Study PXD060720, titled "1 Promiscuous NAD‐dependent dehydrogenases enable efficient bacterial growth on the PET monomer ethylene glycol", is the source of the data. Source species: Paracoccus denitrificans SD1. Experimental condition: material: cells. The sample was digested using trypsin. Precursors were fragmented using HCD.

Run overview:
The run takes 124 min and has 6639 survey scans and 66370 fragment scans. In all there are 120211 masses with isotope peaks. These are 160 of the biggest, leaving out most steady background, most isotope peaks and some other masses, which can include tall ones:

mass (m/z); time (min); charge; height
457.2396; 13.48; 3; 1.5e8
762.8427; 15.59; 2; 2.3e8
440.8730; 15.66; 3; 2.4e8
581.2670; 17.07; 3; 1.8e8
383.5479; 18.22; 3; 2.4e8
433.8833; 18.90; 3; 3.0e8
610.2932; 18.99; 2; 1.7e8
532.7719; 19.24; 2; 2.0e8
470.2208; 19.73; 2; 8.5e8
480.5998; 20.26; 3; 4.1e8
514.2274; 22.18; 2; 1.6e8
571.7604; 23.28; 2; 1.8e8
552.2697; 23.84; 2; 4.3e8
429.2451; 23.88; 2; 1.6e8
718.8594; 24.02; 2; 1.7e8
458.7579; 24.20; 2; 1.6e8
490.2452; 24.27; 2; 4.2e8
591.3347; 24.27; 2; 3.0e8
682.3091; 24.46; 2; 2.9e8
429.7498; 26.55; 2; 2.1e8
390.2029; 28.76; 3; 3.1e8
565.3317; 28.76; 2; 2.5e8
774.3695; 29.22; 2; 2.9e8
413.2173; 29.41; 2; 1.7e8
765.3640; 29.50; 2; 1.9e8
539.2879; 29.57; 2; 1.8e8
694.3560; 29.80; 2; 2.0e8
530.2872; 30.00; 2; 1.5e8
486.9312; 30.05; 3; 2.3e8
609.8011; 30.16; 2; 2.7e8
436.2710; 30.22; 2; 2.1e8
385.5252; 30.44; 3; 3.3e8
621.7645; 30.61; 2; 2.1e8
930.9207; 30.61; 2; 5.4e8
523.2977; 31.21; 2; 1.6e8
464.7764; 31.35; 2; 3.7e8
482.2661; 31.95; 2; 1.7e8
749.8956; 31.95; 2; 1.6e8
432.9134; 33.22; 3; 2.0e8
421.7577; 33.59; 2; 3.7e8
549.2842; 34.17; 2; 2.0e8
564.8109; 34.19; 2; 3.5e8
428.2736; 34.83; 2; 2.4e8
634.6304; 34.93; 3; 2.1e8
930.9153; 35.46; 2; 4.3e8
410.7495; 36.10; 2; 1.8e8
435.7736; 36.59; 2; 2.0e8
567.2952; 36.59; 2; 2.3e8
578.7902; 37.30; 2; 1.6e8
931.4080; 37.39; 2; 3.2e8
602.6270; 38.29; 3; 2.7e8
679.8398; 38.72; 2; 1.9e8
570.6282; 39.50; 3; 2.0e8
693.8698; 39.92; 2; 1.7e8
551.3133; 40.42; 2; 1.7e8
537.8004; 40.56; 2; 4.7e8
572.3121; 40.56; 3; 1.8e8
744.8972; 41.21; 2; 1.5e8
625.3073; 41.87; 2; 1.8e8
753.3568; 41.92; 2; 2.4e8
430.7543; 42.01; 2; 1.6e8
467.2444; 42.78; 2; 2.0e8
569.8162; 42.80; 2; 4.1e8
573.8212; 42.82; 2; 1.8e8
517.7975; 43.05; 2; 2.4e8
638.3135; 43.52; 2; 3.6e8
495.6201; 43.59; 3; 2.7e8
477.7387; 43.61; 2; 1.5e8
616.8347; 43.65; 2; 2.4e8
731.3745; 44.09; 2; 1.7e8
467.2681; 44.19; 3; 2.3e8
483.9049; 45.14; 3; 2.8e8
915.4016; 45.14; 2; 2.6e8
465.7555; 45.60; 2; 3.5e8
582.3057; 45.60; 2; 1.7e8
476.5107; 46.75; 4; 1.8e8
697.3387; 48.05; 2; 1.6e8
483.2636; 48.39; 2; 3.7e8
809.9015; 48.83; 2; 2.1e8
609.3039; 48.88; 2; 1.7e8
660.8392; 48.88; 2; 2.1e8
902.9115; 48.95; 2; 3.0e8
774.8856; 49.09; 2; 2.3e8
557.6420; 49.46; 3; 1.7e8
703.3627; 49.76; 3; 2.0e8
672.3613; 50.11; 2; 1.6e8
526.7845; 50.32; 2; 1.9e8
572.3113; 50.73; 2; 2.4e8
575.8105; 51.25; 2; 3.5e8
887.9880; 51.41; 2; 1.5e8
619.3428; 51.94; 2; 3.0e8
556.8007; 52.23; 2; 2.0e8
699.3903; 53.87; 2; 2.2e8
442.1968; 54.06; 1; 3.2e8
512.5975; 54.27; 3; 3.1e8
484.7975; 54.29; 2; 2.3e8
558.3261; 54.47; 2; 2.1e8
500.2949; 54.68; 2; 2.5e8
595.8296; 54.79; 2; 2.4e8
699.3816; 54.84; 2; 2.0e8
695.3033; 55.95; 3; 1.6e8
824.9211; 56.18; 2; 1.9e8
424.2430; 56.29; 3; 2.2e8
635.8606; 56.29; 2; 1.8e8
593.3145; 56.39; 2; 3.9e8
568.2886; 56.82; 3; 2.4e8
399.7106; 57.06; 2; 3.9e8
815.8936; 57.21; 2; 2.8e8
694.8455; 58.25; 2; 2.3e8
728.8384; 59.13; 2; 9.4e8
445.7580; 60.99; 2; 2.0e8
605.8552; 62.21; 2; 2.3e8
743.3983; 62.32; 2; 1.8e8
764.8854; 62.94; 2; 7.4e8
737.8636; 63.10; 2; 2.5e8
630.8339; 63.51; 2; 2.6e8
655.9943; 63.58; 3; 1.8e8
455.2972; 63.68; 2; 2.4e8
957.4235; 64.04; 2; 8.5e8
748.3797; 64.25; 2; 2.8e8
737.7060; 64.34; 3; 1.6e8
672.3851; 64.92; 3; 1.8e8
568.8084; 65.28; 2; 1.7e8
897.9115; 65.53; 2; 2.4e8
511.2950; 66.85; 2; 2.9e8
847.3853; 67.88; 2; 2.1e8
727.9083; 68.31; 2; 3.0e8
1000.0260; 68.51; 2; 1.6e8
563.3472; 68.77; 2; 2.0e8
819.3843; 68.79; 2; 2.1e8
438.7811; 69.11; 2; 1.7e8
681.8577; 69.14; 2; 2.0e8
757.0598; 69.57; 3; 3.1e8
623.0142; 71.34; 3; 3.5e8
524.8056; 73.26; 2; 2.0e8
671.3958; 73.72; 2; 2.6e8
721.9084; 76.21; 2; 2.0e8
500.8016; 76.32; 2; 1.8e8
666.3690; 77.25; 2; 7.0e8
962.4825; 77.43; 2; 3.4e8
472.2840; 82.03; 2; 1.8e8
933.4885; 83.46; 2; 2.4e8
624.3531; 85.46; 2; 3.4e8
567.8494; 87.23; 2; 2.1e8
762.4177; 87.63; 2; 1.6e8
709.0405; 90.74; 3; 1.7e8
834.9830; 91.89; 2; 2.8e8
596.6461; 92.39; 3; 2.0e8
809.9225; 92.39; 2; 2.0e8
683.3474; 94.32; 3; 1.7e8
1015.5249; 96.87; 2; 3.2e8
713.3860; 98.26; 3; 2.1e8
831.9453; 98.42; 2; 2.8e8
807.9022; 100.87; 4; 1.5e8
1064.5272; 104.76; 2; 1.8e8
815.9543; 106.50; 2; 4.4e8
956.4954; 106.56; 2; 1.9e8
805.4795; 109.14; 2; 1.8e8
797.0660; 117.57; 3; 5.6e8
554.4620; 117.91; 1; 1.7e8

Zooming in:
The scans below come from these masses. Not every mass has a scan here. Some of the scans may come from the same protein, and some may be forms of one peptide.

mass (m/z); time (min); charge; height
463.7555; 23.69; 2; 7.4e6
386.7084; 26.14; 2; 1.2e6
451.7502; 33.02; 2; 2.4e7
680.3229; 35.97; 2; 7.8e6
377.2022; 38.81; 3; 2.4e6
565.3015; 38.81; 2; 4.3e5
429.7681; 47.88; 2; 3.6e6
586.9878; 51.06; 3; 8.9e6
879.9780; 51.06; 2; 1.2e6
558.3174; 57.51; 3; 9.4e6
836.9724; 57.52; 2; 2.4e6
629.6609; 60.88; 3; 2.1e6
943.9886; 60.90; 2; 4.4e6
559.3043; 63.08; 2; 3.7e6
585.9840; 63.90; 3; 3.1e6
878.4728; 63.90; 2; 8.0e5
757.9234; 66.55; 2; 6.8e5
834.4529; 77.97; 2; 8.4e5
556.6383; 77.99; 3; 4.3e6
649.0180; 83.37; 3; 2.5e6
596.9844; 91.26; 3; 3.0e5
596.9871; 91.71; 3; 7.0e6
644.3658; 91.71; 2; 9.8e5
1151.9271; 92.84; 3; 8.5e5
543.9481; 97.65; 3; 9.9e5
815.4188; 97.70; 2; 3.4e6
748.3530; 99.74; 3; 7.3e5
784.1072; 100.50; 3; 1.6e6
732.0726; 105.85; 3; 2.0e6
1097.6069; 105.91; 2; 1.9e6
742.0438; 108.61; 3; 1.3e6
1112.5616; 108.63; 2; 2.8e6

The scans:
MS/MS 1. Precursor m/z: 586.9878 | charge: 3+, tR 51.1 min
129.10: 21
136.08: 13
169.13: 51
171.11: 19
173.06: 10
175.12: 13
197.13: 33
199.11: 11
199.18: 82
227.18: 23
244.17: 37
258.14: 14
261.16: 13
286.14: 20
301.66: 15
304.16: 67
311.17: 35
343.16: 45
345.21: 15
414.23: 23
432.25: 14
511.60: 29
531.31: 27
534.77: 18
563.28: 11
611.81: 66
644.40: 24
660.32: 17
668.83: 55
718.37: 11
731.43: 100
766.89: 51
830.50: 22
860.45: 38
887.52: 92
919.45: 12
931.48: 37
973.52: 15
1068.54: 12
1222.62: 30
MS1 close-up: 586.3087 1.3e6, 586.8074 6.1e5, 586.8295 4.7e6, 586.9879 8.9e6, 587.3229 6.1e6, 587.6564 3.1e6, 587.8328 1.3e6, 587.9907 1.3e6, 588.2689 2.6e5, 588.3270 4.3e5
Proposed peptides:
  IIPVNPGHAGGTILDER - high
Fragment ions: 199.18 a2, 304.16 y2, 611.81 y12^2+, 668.83 y13^2+, 766.89 y15^2+, 169.13 int(PV-CO), 860.45 y8, 931.48 y9, 311.17 int(PVN), 197.13 int(PV), 1222.62 y12, 511.60 y15^3+, 227.18 b2, 534.77 y10^2+, 660.32 y13-NH3^2+, 175.12 y1, 1068.54 y10, 718.37 y14^2+, 563.28 y11^2+

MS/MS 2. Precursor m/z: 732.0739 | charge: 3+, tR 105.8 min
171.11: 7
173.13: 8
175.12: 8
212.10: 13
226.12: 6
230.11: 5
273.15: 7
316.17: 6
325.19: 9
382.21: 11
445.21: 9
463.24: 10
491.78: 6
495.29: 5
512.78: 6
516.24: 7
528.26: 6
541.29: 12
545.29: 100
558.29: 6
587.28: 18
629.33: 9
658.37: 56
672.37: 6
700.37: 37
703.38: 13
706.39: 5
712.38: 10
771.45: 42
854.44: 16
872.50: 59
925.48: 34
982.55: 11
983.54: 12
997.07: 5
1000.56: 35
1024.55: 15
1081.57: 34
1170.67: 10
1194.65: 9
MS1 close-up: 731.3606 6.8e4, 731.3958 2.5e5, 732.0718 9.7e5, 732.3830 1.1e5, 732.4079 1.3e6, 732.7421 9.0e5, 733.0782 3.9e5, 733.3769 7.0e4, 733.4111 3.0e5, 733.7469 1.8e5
Proposed peptides:
  LPFAEAAPGAVGLQTLLPAAMR - high
Fragment ions: 545.29 y5, 872.50 y8, 658.37 y6, 771.45 y7, 700.37 b7, 1000.56 y9, 1081.57 b12, 925.48 b10, 587.28 int(PFAEAA), 854.44 b9, 1024.55 b11, 212.10 int(QT-H2O), 983.54 y9-NH3, 982.55 y9-H2O, 382.21 int(PGAVG), 1170.67 y11, 325.19 int(PGAV), 1194.65 b13, 629.33 b6, 445.21 int(PFAE), 175.12 y1, 273.15 y5^2+, 171.11 int(AV), 516.24 int(PFAEA), 491.78 y9-H2O^2+, 672.37 a7, 558.29 b5, 528.26 y5-NH3, 226.12 int(APG), 316.17 int(PFA), 495.29 int(PGAVGL), 230.11 int(QT)

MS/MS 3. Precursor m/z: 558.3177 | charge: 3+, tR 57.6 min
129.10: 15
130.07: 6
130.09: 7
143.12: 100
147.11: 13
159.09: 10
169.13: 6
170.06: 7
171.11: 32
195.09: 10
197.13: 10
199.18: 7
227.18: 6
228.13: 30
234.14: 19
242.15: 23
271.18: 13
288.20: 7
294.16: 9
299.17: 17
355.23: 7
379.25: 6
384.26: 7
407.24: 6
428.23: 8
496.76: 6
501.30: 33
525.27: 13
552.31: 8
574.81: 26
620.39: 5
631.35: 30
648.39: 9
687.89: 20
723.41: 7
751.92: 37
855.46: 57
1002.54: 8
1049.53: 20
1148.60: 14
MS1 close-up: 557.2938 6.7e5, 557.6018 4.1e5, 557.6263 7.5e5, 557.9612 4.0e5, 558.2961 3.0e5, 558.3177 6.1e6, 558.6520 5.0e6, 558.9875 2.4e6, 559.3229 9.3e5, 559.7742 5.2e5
Proposed peptides:
  GLGALIVGHPQEPGLSK - high
Fragment ions: 143.12 a2, 855.46 y8, 751.92 y15^2+, 501.30 y5, 171.11 b2, 631.35 y12^2+, 228.13 b3, 574.81 y11^2+, 242.15 y5-H2O^2+, 687.89 y13^2+, 1049.53 y10, 234.14 y2, 299.17 b4, 129.10 y1-H2O, 1148.60 y11, 271.18 a4, 525.27 y10^2+, 147.11 y1, 195.09 int(GH), 294.16 int(VGH), 552.31 parent-H2O^3+, 428.23 y8^2+, 130.09 y1-NH3, 199.18 int(LI-CO), 723.41 y14^2+, 355.23 int(LGAL), 407.24 int(IVGH), 496.76 y9^2+, 227.18 int(LI)

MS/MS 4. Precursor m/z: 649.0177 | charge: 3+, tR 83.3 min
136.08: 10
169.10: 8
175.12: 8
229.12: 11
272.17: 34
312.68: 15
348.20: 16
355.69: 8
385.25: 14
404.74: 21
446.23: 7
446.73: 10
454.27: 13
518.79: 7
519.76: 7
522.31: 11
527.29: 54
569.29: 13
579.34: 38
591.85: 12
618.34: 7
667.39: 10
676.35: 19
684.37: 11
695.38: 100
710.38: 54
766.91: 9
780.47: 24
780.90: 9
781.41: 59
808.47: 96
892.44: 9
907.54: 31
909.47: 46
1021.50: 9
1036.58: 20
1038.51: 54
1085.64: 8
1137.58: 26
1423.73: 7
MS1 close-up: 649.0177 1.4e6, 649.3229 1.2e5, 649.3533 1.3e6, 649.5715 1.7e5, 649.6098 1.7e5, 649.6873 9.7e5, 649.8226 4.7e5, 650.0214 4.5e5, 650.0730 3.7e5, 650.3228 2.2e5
Proposed peptides:
  RAEAVPAIVEQAMGHLPR - high
Fragment ions: 695.38 b7, 808.47 b8, 781.41 y7, 527.29 b5, 1038.51 y9, 710.38 y6, 909.47 y8, 579.34 y5, 272.17 y2, 907.54 b9, 1137.58 y10, 780.47 a8, 404.74 b8^2+, 1036.58 b10, 348.20 b7^2+, 312.68 b6^2+, 385.25 y3, 569.29 y10^2+, 454.27 b9^2+, 229.12 int(VE), 522.31 y4, 667.39 a7, 446.73 y8-NH3^2+, 892.44 y8-NH3, 780.90 b15^2+, 175.12 y1, 169.10 int(PA), 355.69 y6^2+, 518.79 b10^2+, 618.34 b12^2+, 1423.73 b14, 519.76 y9^2+

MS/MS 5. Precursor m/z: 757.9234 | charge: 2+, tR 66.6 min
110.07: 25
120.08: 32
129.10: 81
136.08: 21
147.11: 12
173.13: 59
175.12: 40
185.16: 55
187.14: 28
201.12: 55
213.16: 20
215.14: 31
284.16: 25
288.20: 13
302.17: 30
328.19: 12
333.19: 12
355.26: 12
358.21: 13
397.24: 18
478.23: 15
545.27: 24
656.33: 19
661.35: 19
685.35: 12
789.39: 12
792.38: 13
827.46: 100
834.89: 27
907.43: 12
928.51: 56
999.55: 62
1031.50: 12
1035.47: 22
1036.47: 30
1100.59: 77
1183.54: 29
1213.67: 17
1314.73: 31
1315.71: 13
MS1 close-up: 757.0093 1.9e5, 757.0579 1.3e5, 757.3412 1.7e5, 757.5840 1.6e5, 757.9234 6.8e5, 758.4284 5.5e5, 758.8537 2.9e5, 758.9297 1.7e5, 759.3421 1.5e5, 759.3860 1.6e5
Proposed peptides:
  TVTLTATPEALEIR - high
Fragment ions: 827.46 y7, 1100.59 y10, 999.55 y9, 173.13 a2, 928.51 y8, 201.12 b2, 175.12 y1, 1314.73 y12, 215.14 int(TL), 302.17 b3, 187.14 int(TL-CO), 284.16 b3-H2O, 397.24 b4-H2O, 1213.67 y11, 288.20 y2

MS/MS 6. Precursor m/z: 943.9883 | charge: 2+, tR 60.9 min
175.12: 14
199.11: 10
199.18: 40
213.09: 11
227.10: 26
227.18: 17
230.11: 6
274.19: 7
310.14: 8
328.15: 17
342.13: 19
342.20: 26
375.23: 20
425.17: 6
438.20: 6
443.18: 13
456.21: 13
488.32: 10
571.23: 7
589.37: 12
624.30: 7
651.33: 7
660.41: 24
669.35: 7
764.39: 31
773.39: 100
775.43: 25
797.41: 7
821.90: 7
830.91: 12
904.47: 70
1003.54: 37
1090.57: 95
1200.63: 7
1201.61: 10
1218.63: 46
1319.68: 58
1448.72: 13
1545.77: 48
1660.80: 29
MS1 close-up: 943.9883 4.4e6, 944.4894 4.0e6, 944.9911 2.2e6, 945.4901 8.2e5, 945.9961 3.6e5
Proposed peptides:
  LIDPETQSVEDATLTVR - high
Fragment ions: 773.39 y14^2+, 1090.57 y10, 904.47 y8, 1319.68 y12, 1545.77 y14, 1218.63 y11, 199.18 a2, 1003.54 y9, 764.39 y14-H2O^2+, 1660.80 y15, 227.10 int(PE), 342.20 b3, 775.43 y7, 660.41 y6, 375.23 y3, 342.13 int(DPE), 328.15 int(PET), 227.18 b2, 175.12 y1, 456.21 int(PETQ), 1448.72 y13, 443.18 int(DPET), 830.91 y15^2+, 589.37 y5, 213.09 int(DP), 488.32 y4, 199.11 int(PE-CO), 1201.61 y11-NH3, 310.14 int(PET-H2O), 274.19 y2, 821.90 y15-H2O^2+, 651.33 b6-H2O, 797.41 b7, 1200.63 y11-H2O, 669.35 b6, 230.11 int(TQ)

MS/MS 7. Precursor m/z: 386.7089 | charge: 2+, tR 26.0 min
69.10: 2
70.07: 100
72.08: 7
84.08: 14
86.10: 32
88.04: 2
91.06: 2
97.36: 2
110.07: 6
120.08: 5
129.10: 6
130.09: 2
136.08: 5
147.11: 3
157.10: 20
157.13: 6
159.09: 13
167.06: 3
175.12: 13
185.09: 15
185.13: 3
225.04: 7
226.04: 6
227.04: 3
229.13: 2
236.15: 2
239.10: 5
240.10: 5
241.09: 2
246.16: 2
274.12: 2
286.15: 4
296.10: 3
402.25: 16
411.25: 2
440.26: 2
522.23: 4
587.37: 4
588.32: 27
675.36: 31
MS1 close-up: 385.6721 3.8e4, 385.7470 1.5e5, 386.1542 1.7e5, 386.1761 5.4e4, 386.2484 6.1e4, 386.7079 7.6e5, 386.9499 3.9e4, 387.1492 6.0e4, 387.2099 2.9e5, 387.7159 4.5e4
Proposed peptides:
  PSWGVAR - high
Fragment ions: 70.07 Imm-P, 675.36 y6, 588.32 y5, 157.10 a2, 402.25 y4, 185.09 b2, 175.12 y1, 159.09 Imm-W, 72.08 Imm-V, 286.15 y5-NH3^2+, 274.12 int(SW), 246.16 y2, 229.13 y2-NH3

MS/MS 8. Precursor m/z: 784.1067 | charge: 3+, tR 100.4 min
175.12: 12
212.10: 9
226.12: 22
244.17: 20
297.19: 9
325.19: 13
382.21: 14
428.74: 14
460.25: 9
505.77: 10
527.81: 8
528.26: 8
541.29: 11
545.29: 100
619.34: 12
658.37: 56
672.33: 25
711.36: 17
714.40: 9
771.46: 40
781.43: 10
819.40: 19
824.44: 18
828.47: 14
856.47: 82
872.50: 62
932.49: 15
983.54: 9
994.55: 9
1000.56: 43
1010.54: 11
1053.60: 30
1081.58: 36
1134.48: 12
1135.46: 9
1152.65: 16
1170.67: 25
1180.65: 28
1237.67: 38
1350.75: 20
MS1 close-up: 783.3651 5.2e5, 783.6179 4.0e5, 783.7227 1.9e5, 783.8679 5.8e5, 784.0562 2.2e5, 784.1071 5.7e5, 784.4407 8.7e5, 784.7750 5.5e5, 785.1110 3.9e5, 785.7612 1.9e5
Relative to scan 2, this peptide measures about 156.10 Da heavier. Shared peaks include scan 2's y1, y5, y6, y7, y8, y9 and y11. Shifted by that mass: scan 2's b7 to 856.47 (b8 here), b9 to 1010.54 (b10 here), b10 to 1081.58 (b11 here), b11 to 1180.65 (b12 here), b12 to 1237.67 (b13 here).
Proposed peptides:
  RLPFAEAAPGAVGLQTLLPAAMR - high
Fragment ions: 545.29 y5, 856.47 b8, 872.50 y8, 658.37 y6, 1000.56 y9, 771.46 y7, 1237.67 b13, 1081.58 b11, 1180.65 b12, 1170.67 y11, 226.12 int(APG), 1350.75 b14, 1152.65 y11-H2O, 382.21 int(PGAVG), 828.47 a8, 428.74 b8^2+, 325.19 int(PGAV), 175.12 y1, 619.34 b13^2+, 1010.54 b10, 541.29 b11^2+, 781.43 b16-H2O^2+, 505.77 b10^2+, 983.54 y9-NH3, 528.26 y5-NH3

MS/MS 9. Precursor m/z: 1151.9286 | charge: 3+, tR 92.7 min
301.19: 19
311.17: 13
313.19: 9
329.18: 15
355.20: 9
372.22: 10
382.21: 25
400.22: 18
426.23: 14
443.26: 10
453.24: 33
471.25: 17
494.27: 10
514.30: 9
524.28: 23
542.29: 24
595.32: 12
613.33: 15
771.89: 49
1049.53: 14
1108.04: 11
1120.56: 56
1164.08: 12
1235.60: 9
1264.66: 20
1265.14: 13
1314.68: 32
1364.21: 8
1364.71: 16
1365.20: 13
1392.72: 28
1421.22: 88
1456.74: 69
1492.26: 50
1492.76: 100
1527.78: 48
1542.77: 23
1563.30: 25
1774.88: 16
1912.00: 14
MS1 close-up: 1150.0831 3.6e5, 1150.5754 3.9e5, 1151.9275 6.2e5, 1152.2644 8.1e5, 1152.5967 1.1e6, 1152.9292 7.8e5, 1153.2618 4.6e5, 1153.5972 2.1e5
Proposed peptides:
  SAGLAAAAGGVTTVIARPDTMPPIDAPESLEFATR - fairly high
Fragment ions: 1492.76 y29^2+ 13C, 1421.22 y27^2+, 1456.74 y28^2+, 1120.56 y10, 1492.26 y29^2+, 771.89 y14^2+, 1527.78 y30^2+, 453.24 b6-H2O, 1314.68 y24^2+, 1392.72 y26^2+, 382.21 b5-H2O, 1563.30 y31^2+, 542.29 b7, 1542.77 y14, 524.28 b7-H2O, 301.19 a4, 400.22 b5, 471.25 b6, 1774.88 y16, 1364.71 y25^2+ 13C, 329.18 b4, 613.33 b8, 1912.00 b21, 1049.53 y9, 311.17 b4-H2O, 1164.08 y21^2+, 595.32 b8-H2O, 494.27 y4, 372.22 a5, 443.26 a6, 1235.60 y11, 313.19 int(AGLA), 514.30 a7, 1364.21 y25^2+

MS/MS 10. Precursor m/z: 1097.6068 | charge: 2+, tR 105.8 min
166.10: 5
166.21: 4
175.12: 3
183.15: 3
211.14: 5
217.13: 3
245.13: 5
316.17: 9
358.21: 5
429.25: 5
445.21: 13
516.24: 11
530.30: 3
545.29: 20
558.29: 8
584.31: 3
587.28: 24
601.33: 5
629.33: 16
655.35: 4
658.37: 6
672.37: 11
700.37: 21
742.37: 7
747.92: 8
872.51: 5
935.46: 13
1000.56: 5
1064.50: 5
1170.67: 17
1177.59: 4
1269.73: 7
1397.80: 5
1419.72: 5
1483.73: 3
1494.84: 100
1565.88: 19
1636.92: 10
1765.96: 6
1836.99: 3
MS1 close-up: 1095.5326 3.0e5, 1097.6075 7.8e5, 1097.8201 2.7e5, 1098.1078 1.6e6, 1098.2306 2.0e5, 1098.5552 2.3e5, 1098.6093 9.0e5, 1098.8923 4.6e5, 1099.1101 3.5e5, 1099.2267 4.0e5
Same neutral mass as scan 2, at another charge and at about the same time. Recurring here: that scan's b6, b7, y1, y5, y6, y8, y9 and y11.
Proposed peptides:
  LPFAEAAPGAVGLQTLLPAAMR - high
Fragment ions: 1494.84 y15, 587.28 int(PFAEAA), 700.37 b7, 545.29 y5, 1565.88 y16, 1170.67 y11, 629.33 b6, 445.21 int(PFAE), 516.24 int(PFAEA), 672.37 a7, 1636.92 y17, 316.17 int(PFA), 558.29 b5, 747.92 y15^2+, 1269.73 y12, 658.37 y6, 1765.96 y18, 429.25 b4, 211.14 b2, 358.21 b3, 1397.80 y14, 601.33 a6, 245.13 int(PF), 872.51 y8, 1000.56 y9, 183.15 a2, 175.12 y1, 1836.99 y19, 217.13 int(PF-CO), 530.30 a5

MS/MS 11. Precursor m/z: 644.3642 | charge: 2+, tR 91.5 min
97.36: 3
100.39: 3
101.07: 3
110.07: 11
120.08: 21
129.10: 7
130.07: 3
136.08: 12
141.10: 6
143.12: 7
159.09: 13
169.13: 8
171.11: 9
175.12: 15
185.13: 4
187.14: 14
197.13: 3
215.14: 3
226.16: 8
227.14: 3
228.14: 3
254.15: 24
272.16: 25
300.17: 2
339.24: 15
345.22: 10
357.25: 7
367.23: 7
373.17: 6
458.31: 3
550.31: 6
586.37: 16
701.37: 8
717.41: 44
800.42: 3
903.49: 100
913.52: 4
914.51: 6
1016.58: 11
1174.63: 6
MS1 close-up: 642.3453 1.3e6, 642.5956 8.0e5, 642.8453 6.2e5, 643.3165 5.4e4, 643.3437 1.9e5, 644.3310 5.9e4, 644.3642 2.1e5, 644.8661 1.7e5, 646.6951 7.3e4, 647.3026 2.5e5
Proposed peptides:
  LGTIWMQLGIR - high
Fragment ions: 903.49 y7, 717.41 y6, 272.16 b3, 254.15 b3-H2O, 586.37 y5, 175.12 y1, 187.14 int(TI-CO), 159.09 Imm-W, 1016.58 y8, 345.22 y3, 171.11 b2, 367.23 b4-H2O, 143.12 a2, 1174.63 y10, 550.31 y9-H2O^2+, 215.14 int(TI), 101.07 Imm-Q, 458.31 y4, 197.13 int(TI-H2O)

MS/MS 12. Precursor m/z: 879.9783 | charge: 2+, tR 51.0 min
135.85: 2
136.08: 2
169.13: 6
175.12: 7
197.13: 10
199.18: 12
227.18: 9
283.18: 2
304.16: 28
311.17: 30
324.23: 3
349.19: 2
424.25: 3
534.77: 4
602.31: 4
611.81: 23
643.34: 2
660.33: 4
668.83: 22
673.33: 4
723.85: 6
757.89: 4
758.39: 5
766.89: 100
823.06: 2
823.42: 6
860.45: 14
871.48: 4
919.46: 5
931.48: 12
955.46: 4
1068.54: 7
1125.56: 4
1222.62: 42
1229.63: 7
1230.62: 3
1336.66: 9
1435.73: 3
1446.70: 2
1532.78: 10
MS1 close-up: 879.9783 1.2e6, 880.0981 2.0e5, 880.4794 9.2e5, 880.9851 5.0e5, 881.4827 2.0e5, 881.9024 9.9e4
The same neutral mass as scan 1, at another charge and at about the same time. Shared peaks include scan 1's y8, y9, y10, y10^2+, y12, y12^2+, y13^2+ and y15^2+.
Proposed peptides:
  IIPVNPGHAGGTILDER - high
Fragment ions: 766.89 y15^2+, 1222.62 y12, 311.17 int(PVN), 304.16 y2, 611.81 y12^2+, 668.83 y13^2+, 860.45 y8, 199.18 a2, 931.48 y9, 1532.78 y15, 197.13 int(PV), 1336.66 y13, 227.18 b2, 1068.54 y10, 175.12 y1, 169.13 int(PV-CO), 758.39 y15-NH3^2+, 534.77 y10^2+, 602.31 int(PVNPGH), 660.33 y13-NH3^2+, 757.89 y15-H2O^2+, 1125.56 y11, 424.25 int(IPVN), 324.23 b3, 1435.73 y14

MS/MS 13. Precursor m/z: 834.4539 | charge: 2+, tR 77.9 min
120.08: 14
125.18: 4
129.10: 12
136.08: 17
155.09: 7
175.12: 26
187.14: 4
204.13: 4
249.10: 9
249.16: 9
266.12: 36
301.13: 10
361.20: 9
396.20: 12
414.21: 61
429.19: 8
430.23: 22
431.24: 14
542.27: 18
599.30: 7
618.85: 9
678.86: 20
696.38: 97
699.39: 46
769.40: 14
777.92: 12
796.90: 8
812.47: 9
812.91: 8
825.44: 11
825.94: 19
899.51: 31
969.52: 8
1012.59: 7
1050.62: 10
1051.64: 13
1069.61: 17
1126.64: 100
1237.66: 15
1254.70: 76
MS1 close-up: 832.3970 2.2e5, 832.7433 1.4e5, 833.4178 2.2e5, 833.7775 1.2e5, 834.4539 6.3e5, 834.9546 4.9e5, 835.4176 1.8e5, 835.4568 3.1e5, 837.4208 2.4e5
Proposed peptides:
  LYHQGGLSLPQLWR - high
Fragment ions: 1126.64 y10, 696.38 y12^2+, 1254.70 y11, 414.21 b3, 699.39 y5, 266.12 int(HQ), 899.51 y7, 175.12 y1, 825.94 parent-NH3^2+, 542.27 b4, 1069.61 y9, 136.08 Imm-Y, 1237.66 y11-NH3, 769.40 b7, 396.20 b3-H2O, 777.92 y13^2+, 825.44 parent-H2O^2+, 301.13 int(YH), 361.20 y2, 618.85 y11-H2O^2+, 812.47 y6, 249.16 a2, 969.52 b9, 429.19 int(YHQ), 1012.59 y8, 599.30 b5

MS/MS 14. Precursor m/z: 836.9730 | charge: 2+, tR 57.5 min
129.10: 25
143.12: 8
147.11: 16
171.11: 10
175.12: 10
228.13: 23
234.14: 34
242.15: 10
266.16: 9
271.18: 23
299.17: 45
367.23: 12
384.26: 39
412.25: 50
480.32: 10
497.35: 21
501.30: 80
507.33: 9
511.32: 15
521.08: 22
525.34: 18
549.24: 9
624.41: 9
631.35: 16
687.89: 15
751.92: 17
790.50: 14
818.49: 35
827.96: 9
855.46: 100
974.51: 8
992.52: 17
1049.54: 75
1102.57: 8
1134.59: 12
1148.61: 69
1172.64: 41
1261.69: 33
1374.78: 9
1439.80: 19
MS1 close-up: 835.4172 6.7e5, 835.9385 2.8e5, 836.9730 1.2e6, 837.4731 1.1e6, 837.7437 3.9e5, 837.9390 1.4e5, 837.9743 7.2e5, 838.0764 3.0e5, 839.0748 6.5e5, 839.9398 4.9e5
Same neutral mass as scan 3, in a different charge state and at about the same time. Shared peaks include scan 3's y2, y5, y8, y10, y11, y12^2+, y13^2+ and y15^2+.
Proposed peptides:
  GLGALIVGHPQEPGLSK - high
Fragment ions: 855.46 y8, 501.30 y5, 1049.54 y10, 1148.61 y11, 412.25 b5, 299.17 b4, 1172.64 b12, 384.26 a5, 818.49 b9, 234.14 y2, 1261.69 y12, 129.10 y1-H2O, 228.13 b3, 271.18 a4, 497.35 a6, 1439.80 b15, 525.34 b6, 992.52 y9, 751.92 y15^2+, 631.35 y12^2+, 147.11 y1, 687.89 y13^2+, 790.50 a9, 171.11 b2, 242.15 int(LGA), 1374.78 y13, 624.41 b7, 507.33 b6-H2O, 143.12 a2, 974.51 y9-H2O

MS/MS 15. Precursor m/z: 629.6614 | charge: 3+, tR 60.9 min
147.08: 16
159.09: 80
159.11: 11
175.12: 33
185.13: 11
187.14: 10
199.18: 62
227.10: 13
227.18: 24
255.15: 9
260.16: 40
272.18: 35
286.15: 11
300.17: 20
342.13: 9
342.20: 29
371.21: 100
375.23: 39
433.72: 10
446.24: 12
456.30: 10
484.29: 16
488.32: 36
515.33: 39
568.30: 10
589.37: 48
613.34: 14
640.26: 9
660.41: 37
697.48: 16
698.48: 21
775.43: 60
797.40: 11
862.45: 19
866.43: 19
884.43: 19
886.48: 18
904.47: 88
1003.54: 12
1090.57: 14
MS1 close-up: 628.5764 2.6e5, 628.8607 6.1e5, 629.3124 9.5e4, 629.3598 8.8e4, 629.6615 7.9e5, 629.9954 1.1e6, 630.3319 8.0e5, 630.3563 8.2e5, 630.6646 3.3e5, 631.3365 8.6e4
Same neutral mass as scan 6, at another charge and at about the same time. Shared peaks include scan 6's y3, y4, y5, y6, y7, y8, y9 and y10.
Proposed peptides:
  LIDPETQSVEDATLTVR - high
Fragment ions: 904.47 y8, 199.18 a2, 775.43 y7, 589.37 y5, 375.23 y3, 660.41 y6, 488.32 y4, 175.12 y1, 342.20 b3, 227.18 b2, 866.43 b8-H2O, 884.43 b8, 1090.57 y10, 227.10 int(PE), 1003.54 y9, 797.40 b7, 568.30 b5, 342.13 int(DPE)

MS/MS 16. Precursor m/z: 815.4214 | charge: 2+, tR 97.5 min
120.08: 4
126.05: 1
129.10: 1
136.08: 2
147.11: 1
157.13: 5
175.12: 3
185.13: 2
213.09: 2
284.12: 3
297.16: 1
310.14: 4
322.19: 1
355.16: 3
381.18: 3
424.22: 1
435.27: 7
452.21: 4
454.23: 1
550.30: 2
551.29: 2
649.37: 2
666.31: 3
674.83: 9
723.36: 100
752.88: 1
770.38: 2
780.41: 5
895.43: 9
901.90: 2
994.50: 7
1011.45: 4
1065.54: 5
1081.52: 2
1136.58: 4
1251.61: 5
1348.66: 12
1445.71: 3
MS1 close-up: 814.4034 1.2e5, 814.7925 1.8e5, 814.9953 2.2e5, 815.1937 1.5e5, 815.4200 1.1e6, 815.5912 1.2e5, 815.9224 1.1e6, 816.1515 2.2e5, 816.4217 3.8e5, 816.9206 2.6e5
Proposed peptides:
  ALPPDAAVDMVDIFR - high
Fragment ions: 723.36 y13^2+, 1348.66 y12, 674.83 y12^2+, 895.43 y7, 435.27 y3, 994.50 y8, 780.41 y6, 1065.54 y9, 157.13 a2, 1251.61 y11, 310.14 int(PPD), 120.08 Imm-F, 452.21 int(PPDAA), 1136.58 y10, 175.12 y1, 381.18 int(PPDA), 355.16 int(PDAA), 1445.71 y13, 284.12 int(PDA), 185.13 b2, 551.29 int(PPDAAV), 213.09 int(PD), 649.37 y5, 550.30 y4, 322.19 y2, 454.23 int(PDAAV)

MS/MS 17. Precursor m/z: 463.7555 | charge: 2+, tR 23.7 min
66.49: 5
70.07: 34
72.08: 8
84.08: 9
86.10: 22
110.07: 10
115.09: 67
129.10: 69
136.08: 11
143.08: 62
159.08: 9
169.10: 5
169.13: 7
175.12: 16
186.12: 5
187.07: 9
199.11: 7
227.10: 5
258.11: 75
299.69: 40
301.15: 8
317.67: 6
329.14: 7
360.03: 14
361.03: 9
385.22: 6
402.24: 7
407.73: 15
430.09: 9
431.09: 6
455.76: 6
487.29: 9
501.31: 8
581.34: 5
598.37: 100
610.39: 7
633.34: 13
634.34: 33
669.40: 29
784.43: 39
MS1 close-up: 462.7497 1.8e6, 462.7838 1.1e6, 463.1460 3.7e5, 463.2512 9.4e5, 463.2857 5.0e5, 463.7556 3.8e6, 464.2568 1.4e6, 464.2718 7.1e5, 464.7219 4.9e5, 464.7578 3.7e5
Proposed peptides:
  AADAPVNIR - high
Fragment ions: 598.37 y5, 258.11 b3, 115.09 a2, 143.08 b2, 299.69 y5^2+, 784.43 y7, 70.07 Imm-P, 669.40 y6, 86.10 Imm-L/I, 175.12 y1, 159.08 int(AD-CO), 187.07 int(AD), 501.31 y4, 301.15 a4, 72.08 Imm-V, 329.14 b4, 402.24 y3, 385.22 y3-NH3, 581.34 y5-NH3, 169.10 int(AP)

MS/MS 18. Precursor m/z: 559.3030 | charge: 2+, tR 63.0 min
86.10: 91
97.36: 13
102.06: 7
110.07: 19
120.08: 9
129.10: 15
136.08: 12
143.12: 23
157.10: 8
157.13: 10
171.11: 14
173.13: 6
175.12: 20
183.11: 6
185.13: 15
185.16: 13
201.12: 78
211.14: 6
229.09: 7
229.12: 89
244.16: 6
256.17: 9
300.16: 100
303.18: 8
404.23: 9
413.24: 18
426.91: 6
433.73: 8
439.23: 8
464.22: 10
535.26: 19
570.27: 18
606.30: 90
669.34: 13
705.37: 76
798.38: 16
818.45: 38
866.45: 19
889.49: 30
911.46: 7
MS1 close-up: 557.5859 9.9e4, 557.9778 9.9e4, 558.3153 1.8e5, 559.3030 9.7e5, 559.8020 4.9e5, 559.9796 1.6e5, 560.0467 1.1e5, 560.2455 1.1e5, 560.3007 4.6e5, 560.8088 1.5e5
Proposed peptides:
  DLALVAMTGAR - high
Fragment ions: 300.16 b3, 86.10 Imm-L/I, 606.30 y6, 229.12 b2, 201.12 a2, 705.37 y7, 818.45 y8, 889.49 y9, 143.12 int(VA-CO), 175.12 y1, 535.26 y5, 413.24 b4, 185.13 int(LA), 171.11 int(VA), 157.13 int(LA-CO), 404.23 y4, 303.18 y3

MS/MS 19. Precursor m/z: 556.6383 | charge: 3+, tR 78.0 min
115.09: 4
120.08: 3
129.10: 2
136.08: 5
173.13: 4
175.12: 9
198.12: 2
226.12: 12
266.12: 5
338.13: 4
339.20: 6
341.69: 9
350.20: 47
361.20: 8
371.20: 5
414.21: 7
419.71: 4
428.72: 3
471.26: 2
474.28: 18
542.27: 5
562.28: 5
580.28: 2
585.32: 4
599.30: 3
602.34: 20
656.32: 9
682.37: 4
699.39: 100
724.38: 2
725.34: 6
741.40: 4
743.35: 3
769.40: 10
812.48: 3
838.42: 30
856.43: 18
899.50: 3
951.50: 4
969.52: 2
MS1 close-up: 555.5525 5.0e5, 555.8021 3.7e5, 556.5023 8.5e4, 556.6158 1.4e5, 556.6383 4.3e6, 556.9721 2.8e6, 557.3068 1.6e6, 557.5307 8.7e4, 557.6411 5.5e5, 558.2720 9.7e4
The same neutral mass as scan 13, at another charge and at about the same time. Shared peaks include that scan's b5, b7, b9, y1, y2, y5, y6 and y7.
Proposed peptides:
  LYHQGGLSLPQLWR - high
Fragment ions: 699.39 y5, 350.20 y5^2+, 838.42 b8-H2O, 602.34 y4, 474.28 y3, 856.43 b8, 226.12 int(PQ), 769.40 b7, 175.12 y1, 656.32 b6, 341.69 y5-NH3^2+, 361.20 y2, 414.21 b3, 339.20 int(LPQ), 266.12 int(HQ), 542.27 b4, 136.08 Imm-Y, 951.50 b9-H2O, 585.32 y4-NH3, 741.40 a7, 419.71 b8-H2O^2+, 682.37 y5-NH3, 812.48 y6, 899.50 y7, 428.72 b8^2+, 599.30 b5, 198.12 int(PQ-CO), 969.52 b9

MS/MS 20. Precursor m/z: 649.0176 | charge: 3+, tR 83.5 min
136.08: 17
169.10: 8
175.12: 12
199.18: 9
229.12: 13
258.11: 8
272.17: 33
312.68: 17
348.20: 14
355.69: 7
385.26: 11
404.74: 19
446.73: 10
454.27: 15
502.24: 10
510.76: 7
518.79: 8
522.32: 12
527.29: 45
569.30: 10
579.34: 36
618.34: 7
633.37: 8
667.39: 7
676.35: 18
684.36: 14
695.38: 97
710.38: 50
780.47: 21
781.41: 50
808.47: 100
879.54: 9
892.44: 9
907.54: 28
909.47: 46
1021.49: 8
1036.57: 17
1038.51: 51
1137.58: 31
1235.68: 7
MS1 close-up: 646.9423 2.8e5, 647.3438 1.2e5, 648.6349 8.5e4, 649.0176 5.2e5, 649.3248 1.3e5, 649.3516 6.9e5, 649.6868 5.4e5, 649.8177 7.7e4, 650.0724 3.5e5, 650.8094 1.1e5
Same precursor as scan 4 and at about the same time. The peaks in common include that scan's y5, y6, y6^2+, y7, y8, y9, y10 and y10^2+.
Proposed peptides:
  RAEAVPAIVEQAMGHLPR - high
Fragment ions: 808.47 b8, 695.38 b7, 1038.51 y9, 781.41 y7, 710.38 y6, 909.47 y8, 527.29 b5, 579.34 y5, 272.17 y2, 1137.58 y10, 907.54 b9, 780.47 a8, 404.74 b8^2+, 1036.57 b10, 312.68 b6^2+, 454.27 b9^2+, 348.20 b7^2+, 229.12 int(VE), 175.12 y1, 522.32 y4, 385.26 y3, 446.73 y8-NH3^2+, 569.30 y10^2+, 892.44 y8-NH3, 879.54 a9, 169.10 int(PA), 1021.49 y9-NH3, 258.11 int(EQ), 518.79 b10^2+, 510.76 y9-H2O^2+, 618.34 b12^2+, 667.39 a7, 1235.68 b12, 355.69 y6^2+

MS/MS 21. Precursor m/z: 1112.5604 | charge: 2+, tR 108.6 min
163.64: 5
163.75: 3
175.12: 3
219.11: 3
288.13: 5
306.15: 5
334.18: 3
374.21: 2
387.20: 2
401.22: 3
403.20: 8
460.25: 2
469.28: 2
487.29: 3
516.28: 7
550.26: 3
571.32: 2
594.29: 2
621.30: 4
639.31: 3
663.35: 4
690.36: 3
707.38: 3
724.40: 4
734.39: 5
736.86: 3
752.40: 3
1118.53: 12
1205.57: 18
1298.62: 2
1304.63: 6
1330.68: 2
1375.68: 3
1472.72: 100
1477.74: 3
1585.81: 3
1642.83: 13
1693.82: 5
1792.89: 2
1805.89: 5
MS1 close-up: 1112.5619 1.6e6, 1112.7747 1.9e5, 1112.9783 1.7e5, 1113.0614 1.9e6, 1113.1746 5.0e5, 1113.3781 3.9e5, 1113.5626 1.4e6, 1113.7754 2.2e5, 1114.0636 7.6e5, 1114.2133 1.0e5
Proposed peptides:
  FASLYGLPAVSPMAEVMGLDR - high
Fragment ions: 1472.72 y14, 1205.57 y11, 1642.83 y16, 1118.53 y10, 1304.63 y12, 734.39 b7-H2O, 306.15 b3, 288.13 b3-H2O, 1805.89 y17, 621.30 b6-H2O, 724.40 a7, 175.12 y1, 752.40 b7, 639.31 b6, 1375.68 y13, 401.22 b4-H2O, 1585.81 y15, 736.86 y14^2+, 219.11 b2, 334.18 int(LYG), 690.36 y6, 460.25 y4

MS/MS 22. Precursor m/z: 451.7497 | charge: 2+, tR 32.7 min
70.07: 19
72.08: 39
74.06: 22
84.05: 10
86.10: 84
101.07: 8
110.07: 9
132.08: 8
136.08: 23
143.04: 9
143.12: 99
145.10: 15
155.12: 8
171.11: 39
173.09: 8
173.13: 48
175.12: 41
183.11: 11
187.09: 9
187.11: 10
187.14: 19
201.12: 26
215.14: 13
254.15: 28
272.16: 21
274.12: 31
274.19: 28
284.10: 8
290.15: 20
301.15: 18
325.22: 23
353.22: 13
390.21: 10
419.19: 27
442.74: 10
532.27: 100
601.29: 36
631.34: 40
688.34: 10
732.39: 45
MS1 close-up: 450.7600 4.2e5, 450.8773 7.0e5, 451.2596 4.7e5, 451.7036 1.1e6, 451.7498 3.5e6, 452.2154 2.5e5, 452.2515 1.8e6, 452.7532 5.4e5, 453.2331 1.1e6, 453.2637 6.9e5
Proposed peptides:
  GLTVIEDR - high
Fragment ions: 532.27 y4, 143.12 a2, 86.10 Imm-L/I, 173.13 int(TV-CO), 732.39 y6, 175.12 y1, 631.34 y5, 72.08 Imm-V, 171.11 b2, 254.15 b3-H2O, 419.19 y3, 201.12 int(TV), 74.06 Imm-T, 272.16 b3, 290.15 y2, 187.14 int(LT-CO), 215.14 int(LT), 353.22 b4-H2O, 183.11 int(TV-H2O), 442.74 parent-H2O^2+, 84.05 Imm-E-H2O

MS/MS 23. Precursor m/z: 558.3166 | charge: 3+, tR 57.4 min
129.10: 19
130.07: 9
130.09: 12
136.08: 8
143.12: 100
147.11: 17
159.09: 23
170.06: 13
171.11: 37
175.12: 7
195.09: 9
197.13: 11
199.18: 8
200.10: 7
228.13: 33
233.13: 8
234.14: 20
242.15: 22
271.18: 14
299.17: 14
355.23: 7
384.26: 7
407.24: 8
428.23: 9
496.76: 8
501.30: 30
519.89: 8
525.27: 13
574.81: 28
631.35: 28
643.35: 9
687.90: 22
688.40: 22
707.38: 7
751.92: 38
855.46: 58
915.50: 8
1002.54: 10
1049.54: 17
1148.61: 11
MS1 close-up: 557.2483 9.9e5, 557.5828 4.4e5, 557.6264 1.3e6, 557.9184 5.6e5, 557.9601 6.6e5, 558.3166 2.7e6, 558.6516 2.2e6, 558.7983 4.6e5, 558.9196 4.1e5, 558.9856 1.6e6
The same precursor as scan 3 and at about the same time. Shared peaks include that scan's y8^2+, y9^2+, y10, y10^2+, y11, y11^2+, y12^2+ and y15^2+.
Proposed peptides:
  GLGALIVGHPQEPGLSK - high
Fragment ions: 143.12 a2, 855.46 y8, 751.92 y15^2+, 171.11 b2, 228.13 b3, 501.30 y5, 631.35 y12^2+, 574.81 y11^2+, 242.15 y5-H2O^2+, 234.14 y2, 129.10 y1-H2O, 1049.54 y10, 147.11 y1, 299.17 b4, 271.18 a4, 525.27 y10^2+, 130.09 y1-NH3, 1148.61 y11, 428.23 y8^2+, 195.09 int(GH), 407.24 int(IVGH), 496.76 y9^2+, 355.23 int(LGAL)

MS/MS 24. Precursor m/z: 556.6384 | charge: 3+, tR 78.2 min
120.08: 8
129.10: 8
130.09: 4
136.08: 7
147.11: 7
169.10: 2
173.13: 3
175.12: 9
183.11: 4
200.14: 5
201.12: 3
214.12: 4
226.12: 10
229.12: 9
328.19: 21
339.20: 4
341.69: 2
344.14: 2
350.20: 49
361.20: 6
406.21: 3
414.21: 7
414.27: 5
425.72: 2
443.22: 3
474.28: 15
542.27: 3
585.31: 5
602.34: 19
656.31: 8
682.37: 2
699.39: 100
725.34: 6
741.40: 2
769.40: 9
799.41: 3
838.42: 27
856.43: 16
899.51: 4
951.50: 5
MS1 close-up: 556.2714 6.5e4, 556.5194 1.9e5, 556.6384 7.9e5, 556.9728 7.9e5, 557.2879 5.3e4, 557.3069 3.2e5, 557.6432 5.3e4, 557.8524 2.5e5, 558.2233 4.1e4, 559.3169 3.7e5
The same neutral mass as scan 13, in a different charge state and at about the same time. Shared peaks include scan 13's b3, b4, b7, y1, y2, y5 and y7.
Proposed peptides:
  LYHQGGLSLPQLWR - high
Fragment ions: 699.39 y5, 350.20 y5^2+, 838.42 b8-H2O, 602.34 y4, 856.43 b8, 474.28 y3, 226.12 int(PQ), 175.12 y1, 769.40 b7, 656.31 b6, 136.08 Imm-Y, 414.21 b3, 361.20 y2, 585.31 y4-NH3, 951.50 b9-H2O, 899.51 y7, 339.20 int(LPQ), 183.11 int(LS-H2O), 542.27 b4, 201.12 int(LS), 173.13 int(LS-CO), 741.40 a7, 682.37 y5-NH3, 341.69 y5-NH3^2+

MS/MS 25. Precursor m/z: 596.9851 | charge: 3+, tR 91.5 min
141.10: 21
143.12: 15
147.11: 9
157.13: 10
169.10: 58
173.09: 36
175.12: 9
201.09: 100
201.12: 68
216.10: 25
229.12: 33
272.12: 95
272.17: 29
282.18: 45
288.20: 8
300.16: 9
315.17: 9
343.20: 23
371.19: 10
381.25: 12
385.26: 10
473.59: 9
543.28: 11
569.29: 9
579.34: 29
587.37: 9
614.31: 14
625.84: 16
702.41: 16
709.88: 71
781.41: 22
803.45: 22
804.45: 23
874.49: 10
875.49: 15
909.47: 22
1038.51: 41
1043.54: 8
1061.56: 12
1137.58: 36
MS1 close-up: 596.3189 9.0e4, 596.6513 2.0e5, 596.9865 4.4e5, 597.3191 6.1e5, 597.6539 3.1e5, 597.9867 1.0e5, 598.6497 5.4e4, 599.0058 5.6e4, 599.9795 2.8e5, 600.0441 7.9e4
Relative to scan 20, the neutral mass is about 156.10 Da lighter. The peaks in common include scan 20's y1, y2, y3, y5, y7, y8, y9 and y10. Shifted by that mass: scan 20's b5 to 371.19 (b4 here).
Proposed peptides:
  AEAVPAIVEQAMGHLPR - high
Fragment ions: 201.09 b2, 272.12 b3, 709.88 y13^2+, 169.10 int(PA), 282.18 int(PAI), 1038.51 y9, 173.09 a2, 1137.58 y10, 579.34 y5, 272.17 y2, 343.20 a4, 781.41 y7, 909.47 y8, 141.10 int(PA-CO), 625.84 y11^2+, 1061.56 b11-H2O, 381.25 int(VPAI), 371.19 b4, 385.26 y3, 175.12 y1, 300.16 int(EAV)
Probably mixed in: DITNVALDAATDVEVLK, 3+, precursor 596.32. Ions: 147.11 y1, 229.12 b2, 543.28 b5, 587.37 y5, 614.31 b6, 702.41 y6, 803.45 y7, 874.49 y8

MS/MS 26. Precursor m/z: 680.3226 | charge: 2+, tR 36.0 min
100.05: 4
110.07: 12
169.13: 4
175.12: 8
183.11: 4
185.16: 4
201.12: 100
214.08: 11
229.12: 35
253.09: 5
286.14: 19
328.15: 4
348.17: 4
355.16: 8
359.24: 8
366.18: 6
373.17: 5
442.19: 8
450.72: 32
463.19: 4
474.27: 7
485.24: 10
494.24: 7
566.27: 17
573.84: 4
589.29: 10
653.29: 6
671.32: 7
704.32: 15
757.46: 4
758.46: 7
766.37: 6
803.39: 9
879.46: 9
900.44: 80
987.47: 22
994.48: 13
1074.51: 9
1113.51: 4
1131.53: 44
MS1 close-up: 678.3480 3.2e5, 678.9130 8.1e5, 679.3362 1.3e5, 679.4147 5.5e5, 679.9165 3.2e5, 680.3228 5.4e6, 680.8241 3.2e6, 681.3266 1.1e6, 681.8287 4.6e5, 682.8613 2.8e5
Proposed peptides:
  DIGSSPVDDDIAR - high
Fragment ions: 201.12 a2, 900.44 y8, 1131.53 y11, 229.12 b2, 450.72 y8^2+, 987.47 y9, 286.14 b3, 704.32 y6, 589.29 y5, 485.24 y9-H2O^2+, 803.39 y7, 1074.51 y10, 442.19 b5-H2O, 359.24 y3, 175.12 y1, 355.16 b4-H2O, 671.32 parent-H2O^2+, 474.27 y4, 494.24 y9^2+, 373.17 b4, 1113.51 y11-H2O
Probably mixed in: EVHDLIEEGYR, 2+, precursor 680.33. Ions: 366.18 b3, 653.29 y5, 766.37 y6, 879.46 y7, 994.48 y8

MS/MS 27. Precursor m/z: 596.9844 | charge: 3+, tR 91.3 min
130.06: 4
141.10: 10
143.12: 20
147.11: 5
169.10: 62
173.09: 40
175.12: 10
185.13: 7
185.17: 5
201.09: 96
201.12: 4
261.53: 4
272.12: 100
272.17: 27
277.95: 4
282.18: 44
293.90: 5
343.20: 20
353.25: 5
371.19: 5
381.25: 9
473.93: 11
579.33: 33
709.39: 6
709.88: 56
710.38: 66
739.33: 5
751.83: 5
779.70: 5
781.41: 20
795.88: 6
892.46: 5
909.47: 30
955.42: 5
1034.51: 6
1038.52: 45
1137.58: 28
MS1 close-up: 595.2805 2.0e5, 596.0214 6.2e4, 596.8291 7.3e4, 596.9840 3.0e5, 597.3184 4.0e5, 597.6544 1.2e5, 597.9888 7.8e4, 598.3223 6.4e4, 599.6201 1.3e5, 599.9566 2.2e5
Same precursor as scan 25 and at about the same time. Recurring here: scan 25's y1, y2, y5, y7, y8, y9, y10 and y13^2+.
Proposed peptides:
  AEAVPAIVEQAMGHLPR - high
Fragment ions: 272.12 b3, 201.09 b2, 710.38 y6, 169.10 int(PA), 709.88 y13^2+, 1038.52 y9, 282.18 int(PAI), 173.09 a2, 579.33 y5, 909.47 y8, 1137.58 y10, 272.17 y2, 781.41 y7, 343.20 a4, 175.12 y1, 141.10 int(PA-CO), 381.25 int(VPAI), 185.13 int(AI), 371.19 b4

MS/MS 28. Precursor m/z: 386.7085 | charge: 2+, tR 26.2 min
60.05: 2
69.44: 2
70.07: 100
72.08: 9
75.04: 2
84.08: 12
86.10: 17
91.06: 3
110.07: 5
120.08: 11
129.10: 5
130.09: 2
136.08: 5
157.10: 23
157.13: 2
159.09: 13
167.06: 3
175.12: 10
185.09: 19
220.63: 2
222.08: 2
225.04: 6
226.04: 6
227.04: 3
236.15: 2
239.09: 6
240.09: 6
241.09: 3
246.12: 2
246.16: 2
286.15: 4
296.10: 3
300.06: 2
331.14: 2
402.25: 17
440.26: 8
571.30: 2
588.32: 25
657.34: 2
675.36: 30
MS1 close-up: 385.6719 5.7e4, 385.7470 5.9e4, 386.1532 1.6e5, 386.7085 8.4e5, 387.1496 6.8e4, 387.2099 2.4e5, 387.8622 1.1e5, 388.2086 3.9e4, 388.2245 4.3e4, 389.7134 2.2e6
The same precursor as scan 7 and at about the same time. Recurring here: that scan's b2, y1, y2, y4, y5 and y6.
Proposed peptides:
  PSWGVAR - high
Fragment ions: 70.07 Imm-P, 675.36 y6, 588.32 y5, 157.10 a2, 185.09 b2, 402.25 y4, 159.09 Imm-W, 175.12 y1, 72.08 Imm-V, 286.15 y5-NH3^2+, 657.34 y6-H2O, 571.30 y5-NH3, 246.16 y2, 60.05 Imm-S, 331.14 int(SWG)

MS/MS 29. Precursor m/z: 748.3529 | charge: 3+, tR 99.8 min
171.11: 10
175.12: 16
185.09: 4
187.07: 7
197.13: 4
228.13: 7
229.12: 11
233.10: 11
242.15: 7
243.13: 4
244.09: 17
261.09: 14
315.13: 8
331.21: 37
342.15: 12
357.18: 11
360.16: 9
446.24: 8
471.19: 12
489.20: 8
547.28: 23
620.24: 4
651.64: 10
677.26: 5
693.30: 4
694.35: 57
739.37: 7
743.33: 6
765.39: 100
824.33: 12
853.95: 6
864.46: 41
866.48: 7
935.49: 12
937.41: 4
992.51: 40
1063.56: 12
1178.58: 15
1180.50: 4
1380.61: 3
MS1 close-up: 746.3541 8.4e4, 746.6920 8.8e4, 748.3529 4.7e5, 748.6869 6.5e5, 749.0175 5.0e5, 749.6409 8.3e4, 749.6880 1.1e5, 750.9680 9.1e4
Proposed peptides:
  EMVEMGFLQDAGAVAFTDGVR - high
Fragment ions: 765.39 y7, 694.35 y6, 864.46 y8, 992.51 y10, 331.21 y3, 547.28 y5, 244.09 int(QD), 175.12 y1, 1178.58 y12, 261.09 b2, 342.15 b3-H2O, 935.49 y9, 1063.56 y11, 824.33 b7, 471.19 b4-H2O, 357.18 int(LQD), 233.10 a2, 229.12 int(VE), 171.11 int(AV), 360.16 b3, 446.24 y4, 315.13 int(QDA), 489.20 b4, 187.07 int(DA), 242.15 int(LQ), 228.13 int(GAV), 677.26 b6, 937.41 b8, 1180.50 b10, 620.24 b5

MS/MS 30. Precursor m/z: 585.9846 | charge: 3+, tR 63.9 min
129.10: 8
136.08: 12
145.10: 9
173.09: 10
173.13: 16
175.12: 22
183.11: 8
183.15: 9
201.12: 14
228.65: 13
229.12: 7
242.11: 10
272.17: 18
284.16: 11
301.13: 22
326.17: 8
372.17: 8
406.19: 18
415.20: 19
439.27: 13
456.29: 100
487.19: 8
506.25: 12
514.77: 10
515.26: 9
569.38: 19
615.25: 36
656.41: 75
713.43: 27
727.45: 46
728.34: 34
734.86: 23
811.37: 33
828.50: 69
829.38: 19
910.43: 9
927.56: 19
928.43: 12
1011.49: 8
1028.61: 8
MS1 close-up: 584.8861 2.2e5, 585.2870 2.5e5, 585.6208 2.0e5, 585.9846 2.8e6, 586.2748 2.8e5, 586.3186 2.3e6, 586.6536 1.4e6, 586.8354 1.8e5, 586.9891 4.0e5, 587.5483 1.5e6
Proposed peptides:
  YHADQITVTASLPALR - high
Fragment ions: 456.29 y4, 656.41 y6, 828.50 y8, 727.45 y7, 615.25 b5, 728.34 b6, 811.37 b7-H2O, 301.13 b2, 175.12 y1, 569.38 y5, 829.38 b7, 415.20 b7^2+, 927.56 y9, 406.19 b7-H2O^2+, 173.13 int(TV-CO), 201.12 int(TV), 439.27 y4-NH3, 228.65 y4^2+, 136.08 Imm-Y, 506.25 b9-H2O^2+, 173.09 int(TA), 515.26 b9^2+, 145.10 int(TA-CO), 487.19 b4, 183.11 int(TV-H2O), 1028.61 y10, 372.17 b3, 1011.49 b9-H2O

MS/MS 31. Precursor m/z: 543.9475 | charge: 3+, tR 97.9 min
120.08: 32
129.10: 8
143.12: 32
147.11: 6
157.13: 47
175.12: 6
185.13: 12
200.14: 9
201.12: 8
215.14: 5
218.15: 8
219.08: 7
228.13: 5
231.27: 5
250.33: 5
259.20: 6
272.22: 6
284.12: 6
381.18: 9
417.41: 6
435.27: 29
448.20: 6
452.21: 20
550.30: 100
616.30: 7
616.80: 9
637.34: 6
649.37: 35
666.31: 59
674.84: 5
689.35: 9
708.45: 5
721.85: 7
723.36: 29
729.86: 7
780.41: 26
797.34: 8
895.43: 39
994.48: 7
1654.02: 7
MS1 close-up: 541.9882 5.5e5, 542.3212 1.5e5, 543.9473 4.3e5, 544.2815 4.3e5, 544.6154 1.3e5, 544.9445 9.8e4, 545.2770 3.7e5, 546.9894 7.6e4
Same neutral mass as scan 16, at another charge and at about the same time. Recurring here: scan 16's y1, y3, y4, y5, y6, y7, y12^2+ and y13^2+.
Proposed peptides:
  ALPPDAAVDMVDIFR - high
Fragment ions: 550.30 y4, 157.13 a2, 895.43 y7, 649.37 y5, 120.08 Imm-F, 435.27 y3, 723.36 y13^2+, 780.41 y6, 452.21 int(PPDAA), 185.13 b2, 381.18 int(PPDA), 175.12 y1, 284.12 int(PDA), 674.84 y12^2+

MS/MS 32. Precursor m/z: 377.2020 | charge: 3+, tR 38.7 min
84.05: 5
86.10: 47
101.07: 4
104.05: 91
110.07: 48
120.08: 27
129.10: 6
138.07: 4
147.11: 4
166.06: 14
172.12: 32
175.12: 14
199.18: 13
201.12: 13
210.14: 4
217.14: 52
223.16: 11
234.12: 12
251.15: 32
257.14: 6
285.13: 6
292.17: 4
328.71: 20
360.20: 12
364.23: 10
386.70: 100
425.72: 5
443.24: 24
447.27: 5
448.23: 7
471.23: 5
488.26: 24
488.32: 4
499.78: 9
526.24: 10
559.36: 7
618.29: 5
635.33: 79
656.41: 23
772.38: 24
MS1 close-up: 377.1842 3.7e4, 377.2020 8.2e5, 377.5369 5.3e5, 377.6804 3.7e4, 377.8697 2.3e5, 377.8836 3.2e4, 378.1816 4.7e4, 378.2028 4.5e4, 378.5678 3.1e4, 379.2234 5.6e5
Proposed peptides:
  MILHFQNAR - high
Fragment ions: 386.70 y6^2+, 104.05 Imm-M, 635.33 y5, 217.14 a2, 110.07 Imm-H, 86.10 Imm-L/I, 251.15 int(LH), 120.08 Imm-F, 772.38 y6, 488.26 y4, 443.24 y7^2+, 175.12 y1, 360.20 y3, 223.16 int(LH-CO), 364.23 int(ILH), 499.78 y8^2+, 285.13 int(HF), 257.14 int(HF-CO), 84.05 Imm-Q-NH3, 471.23 y4-NH3, 618.29 y5-NH3, 101.07 Imm-Q

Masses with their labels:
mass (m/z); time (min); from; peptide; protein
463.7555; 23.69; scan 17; AADAPVNIR; Dihydroorotase (A1B547)
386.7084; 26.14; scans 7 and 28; PSWGVAR; CoA-binding domain protein (A1B8P6)
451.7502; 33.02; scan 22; GLTVIEDR; CoA-binding domain protein (A1B8P6)
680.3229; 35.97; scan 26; DIGSSPVDDDIAR; CoA-binding domain protein (A1B8P6)
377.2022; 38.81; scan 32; MILHFQNAR; Dihydroorotase (A1B547)
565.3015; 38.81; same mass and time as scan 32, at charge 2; MILHFQNAR; Dihydroorotase (A1B547)
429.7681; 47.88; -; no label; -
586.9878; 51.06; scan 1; IIPVNPGHAGGTILDER; CoA-binding domain protein (A1B8P6)
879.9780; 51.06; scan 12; IIPVNPGHAGGTILDER; CoA-binding domain protein (A1B8P6)
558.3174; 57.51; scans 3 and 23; GLGALIVGHPQEPGLSK; Dihydroorotase (A1B547)
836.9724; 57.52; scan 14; GLGALIVGHPQEPGLSK; Dihydroorotase (A1B547)
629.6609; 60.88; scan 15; LIDPETQSVEDATLTVR; Dihydroorotase (A1B547)
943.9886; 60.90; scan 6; LIDPETQSVEDATLTVR; Dihydroorotase (A1B547)
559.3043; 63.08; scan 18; DLALVAMTGAR; Dihydroorotase (A1B547)
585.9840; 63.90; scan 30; YHADQITVTASLPALR; Dihydroorotase (A1B547)
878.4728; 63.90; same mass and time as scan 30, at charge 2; YHADQITVTASLPALR; Dihydroorotase (A1B547)
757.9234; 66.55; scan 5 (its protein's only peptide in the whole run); TVTLTATPEALEIR; DUF2218 domain-containing protein (A1B873) (rests on one peptide)
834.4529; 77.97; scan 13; LYHQGGLSLPQLWR; Dihydroorotase (A1B547)
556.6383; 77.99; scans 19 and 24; LYHQGGLSLPQLWR; Dihydroorotase (A1B547)
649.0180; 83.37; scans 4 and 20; RAEAVPAIVEQAMGHLPR; CoA-binding domain protein (A1B8P6)
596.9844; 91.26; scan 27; AEAVPAIVEQAMGHLPR; CoA-binding domain protein (A1B8P6)
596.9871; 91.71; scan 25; AEAVPAIVEQAMGHLPR; CoA-binding domain protein (A1B8P6)
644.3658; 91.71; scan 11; LGTIWMQLGIR; CoA-binding domain protein (A1B8P6)
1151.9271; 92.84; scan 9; SAGLAAAAGGVTTVIARPDTMPPIDAPESLEFATR; Dihydroorotase (A1B547)
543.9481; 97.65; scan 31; ALPPDAAVDMVDIFR; CoA-binding domain protein (A1B8P6)
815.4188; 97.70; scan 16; ALPPDAAVDMVDIFR; CoA-binding domain protein (A1B8P6)
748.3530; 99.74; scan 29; EMVEMGFLQDAGAVAFTDGVR; Dihydroorotase (A1B547)
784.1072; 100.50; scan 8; RLPFAEAAPGAVGLQTLLPAAMR; Dihydroorotase (A1B547)
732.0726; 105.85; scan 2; LPFAEAAPGAVGLQTLLPAAMR; Dihydroorotase (A1B547)
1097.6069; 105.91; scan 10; LPFAEAAPGAVGLQTLLPAAMR; Dihydroorotase (A1B547)
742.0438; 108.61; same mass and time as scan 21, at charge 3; FASLYGLPAVSPMAEVMGLDR; Dihydroorotase (A1B547)
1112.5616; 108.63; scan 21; FASLYGLPAVSPMAEVMGLDR; Dihydroorotase (A1B547)

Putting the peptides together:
- Scans 1, 4, 7, 11, 12, 16, 20, 22, 25, 26, 27, 28 and 31: 8 peptides of CoA-binding domain protein (Pden_3824, A1B8P6). These scans cover residues 8-20, 40-46, 55-71, 78-121 and 133-140 of its 150 residues.
- Scans 2, 3, 6, 8, 9, 10, 13, 14, 15, 17, 18, 19, 21, 23, 24, 29, 30 and 32: 12 peptides of Dihydroorotase (Pden_2554, A1B547). These scans cover residues 1-26, 75-109, 111-119, 132-152, 169-185, 194-241 and 313-349 of its 423 residues.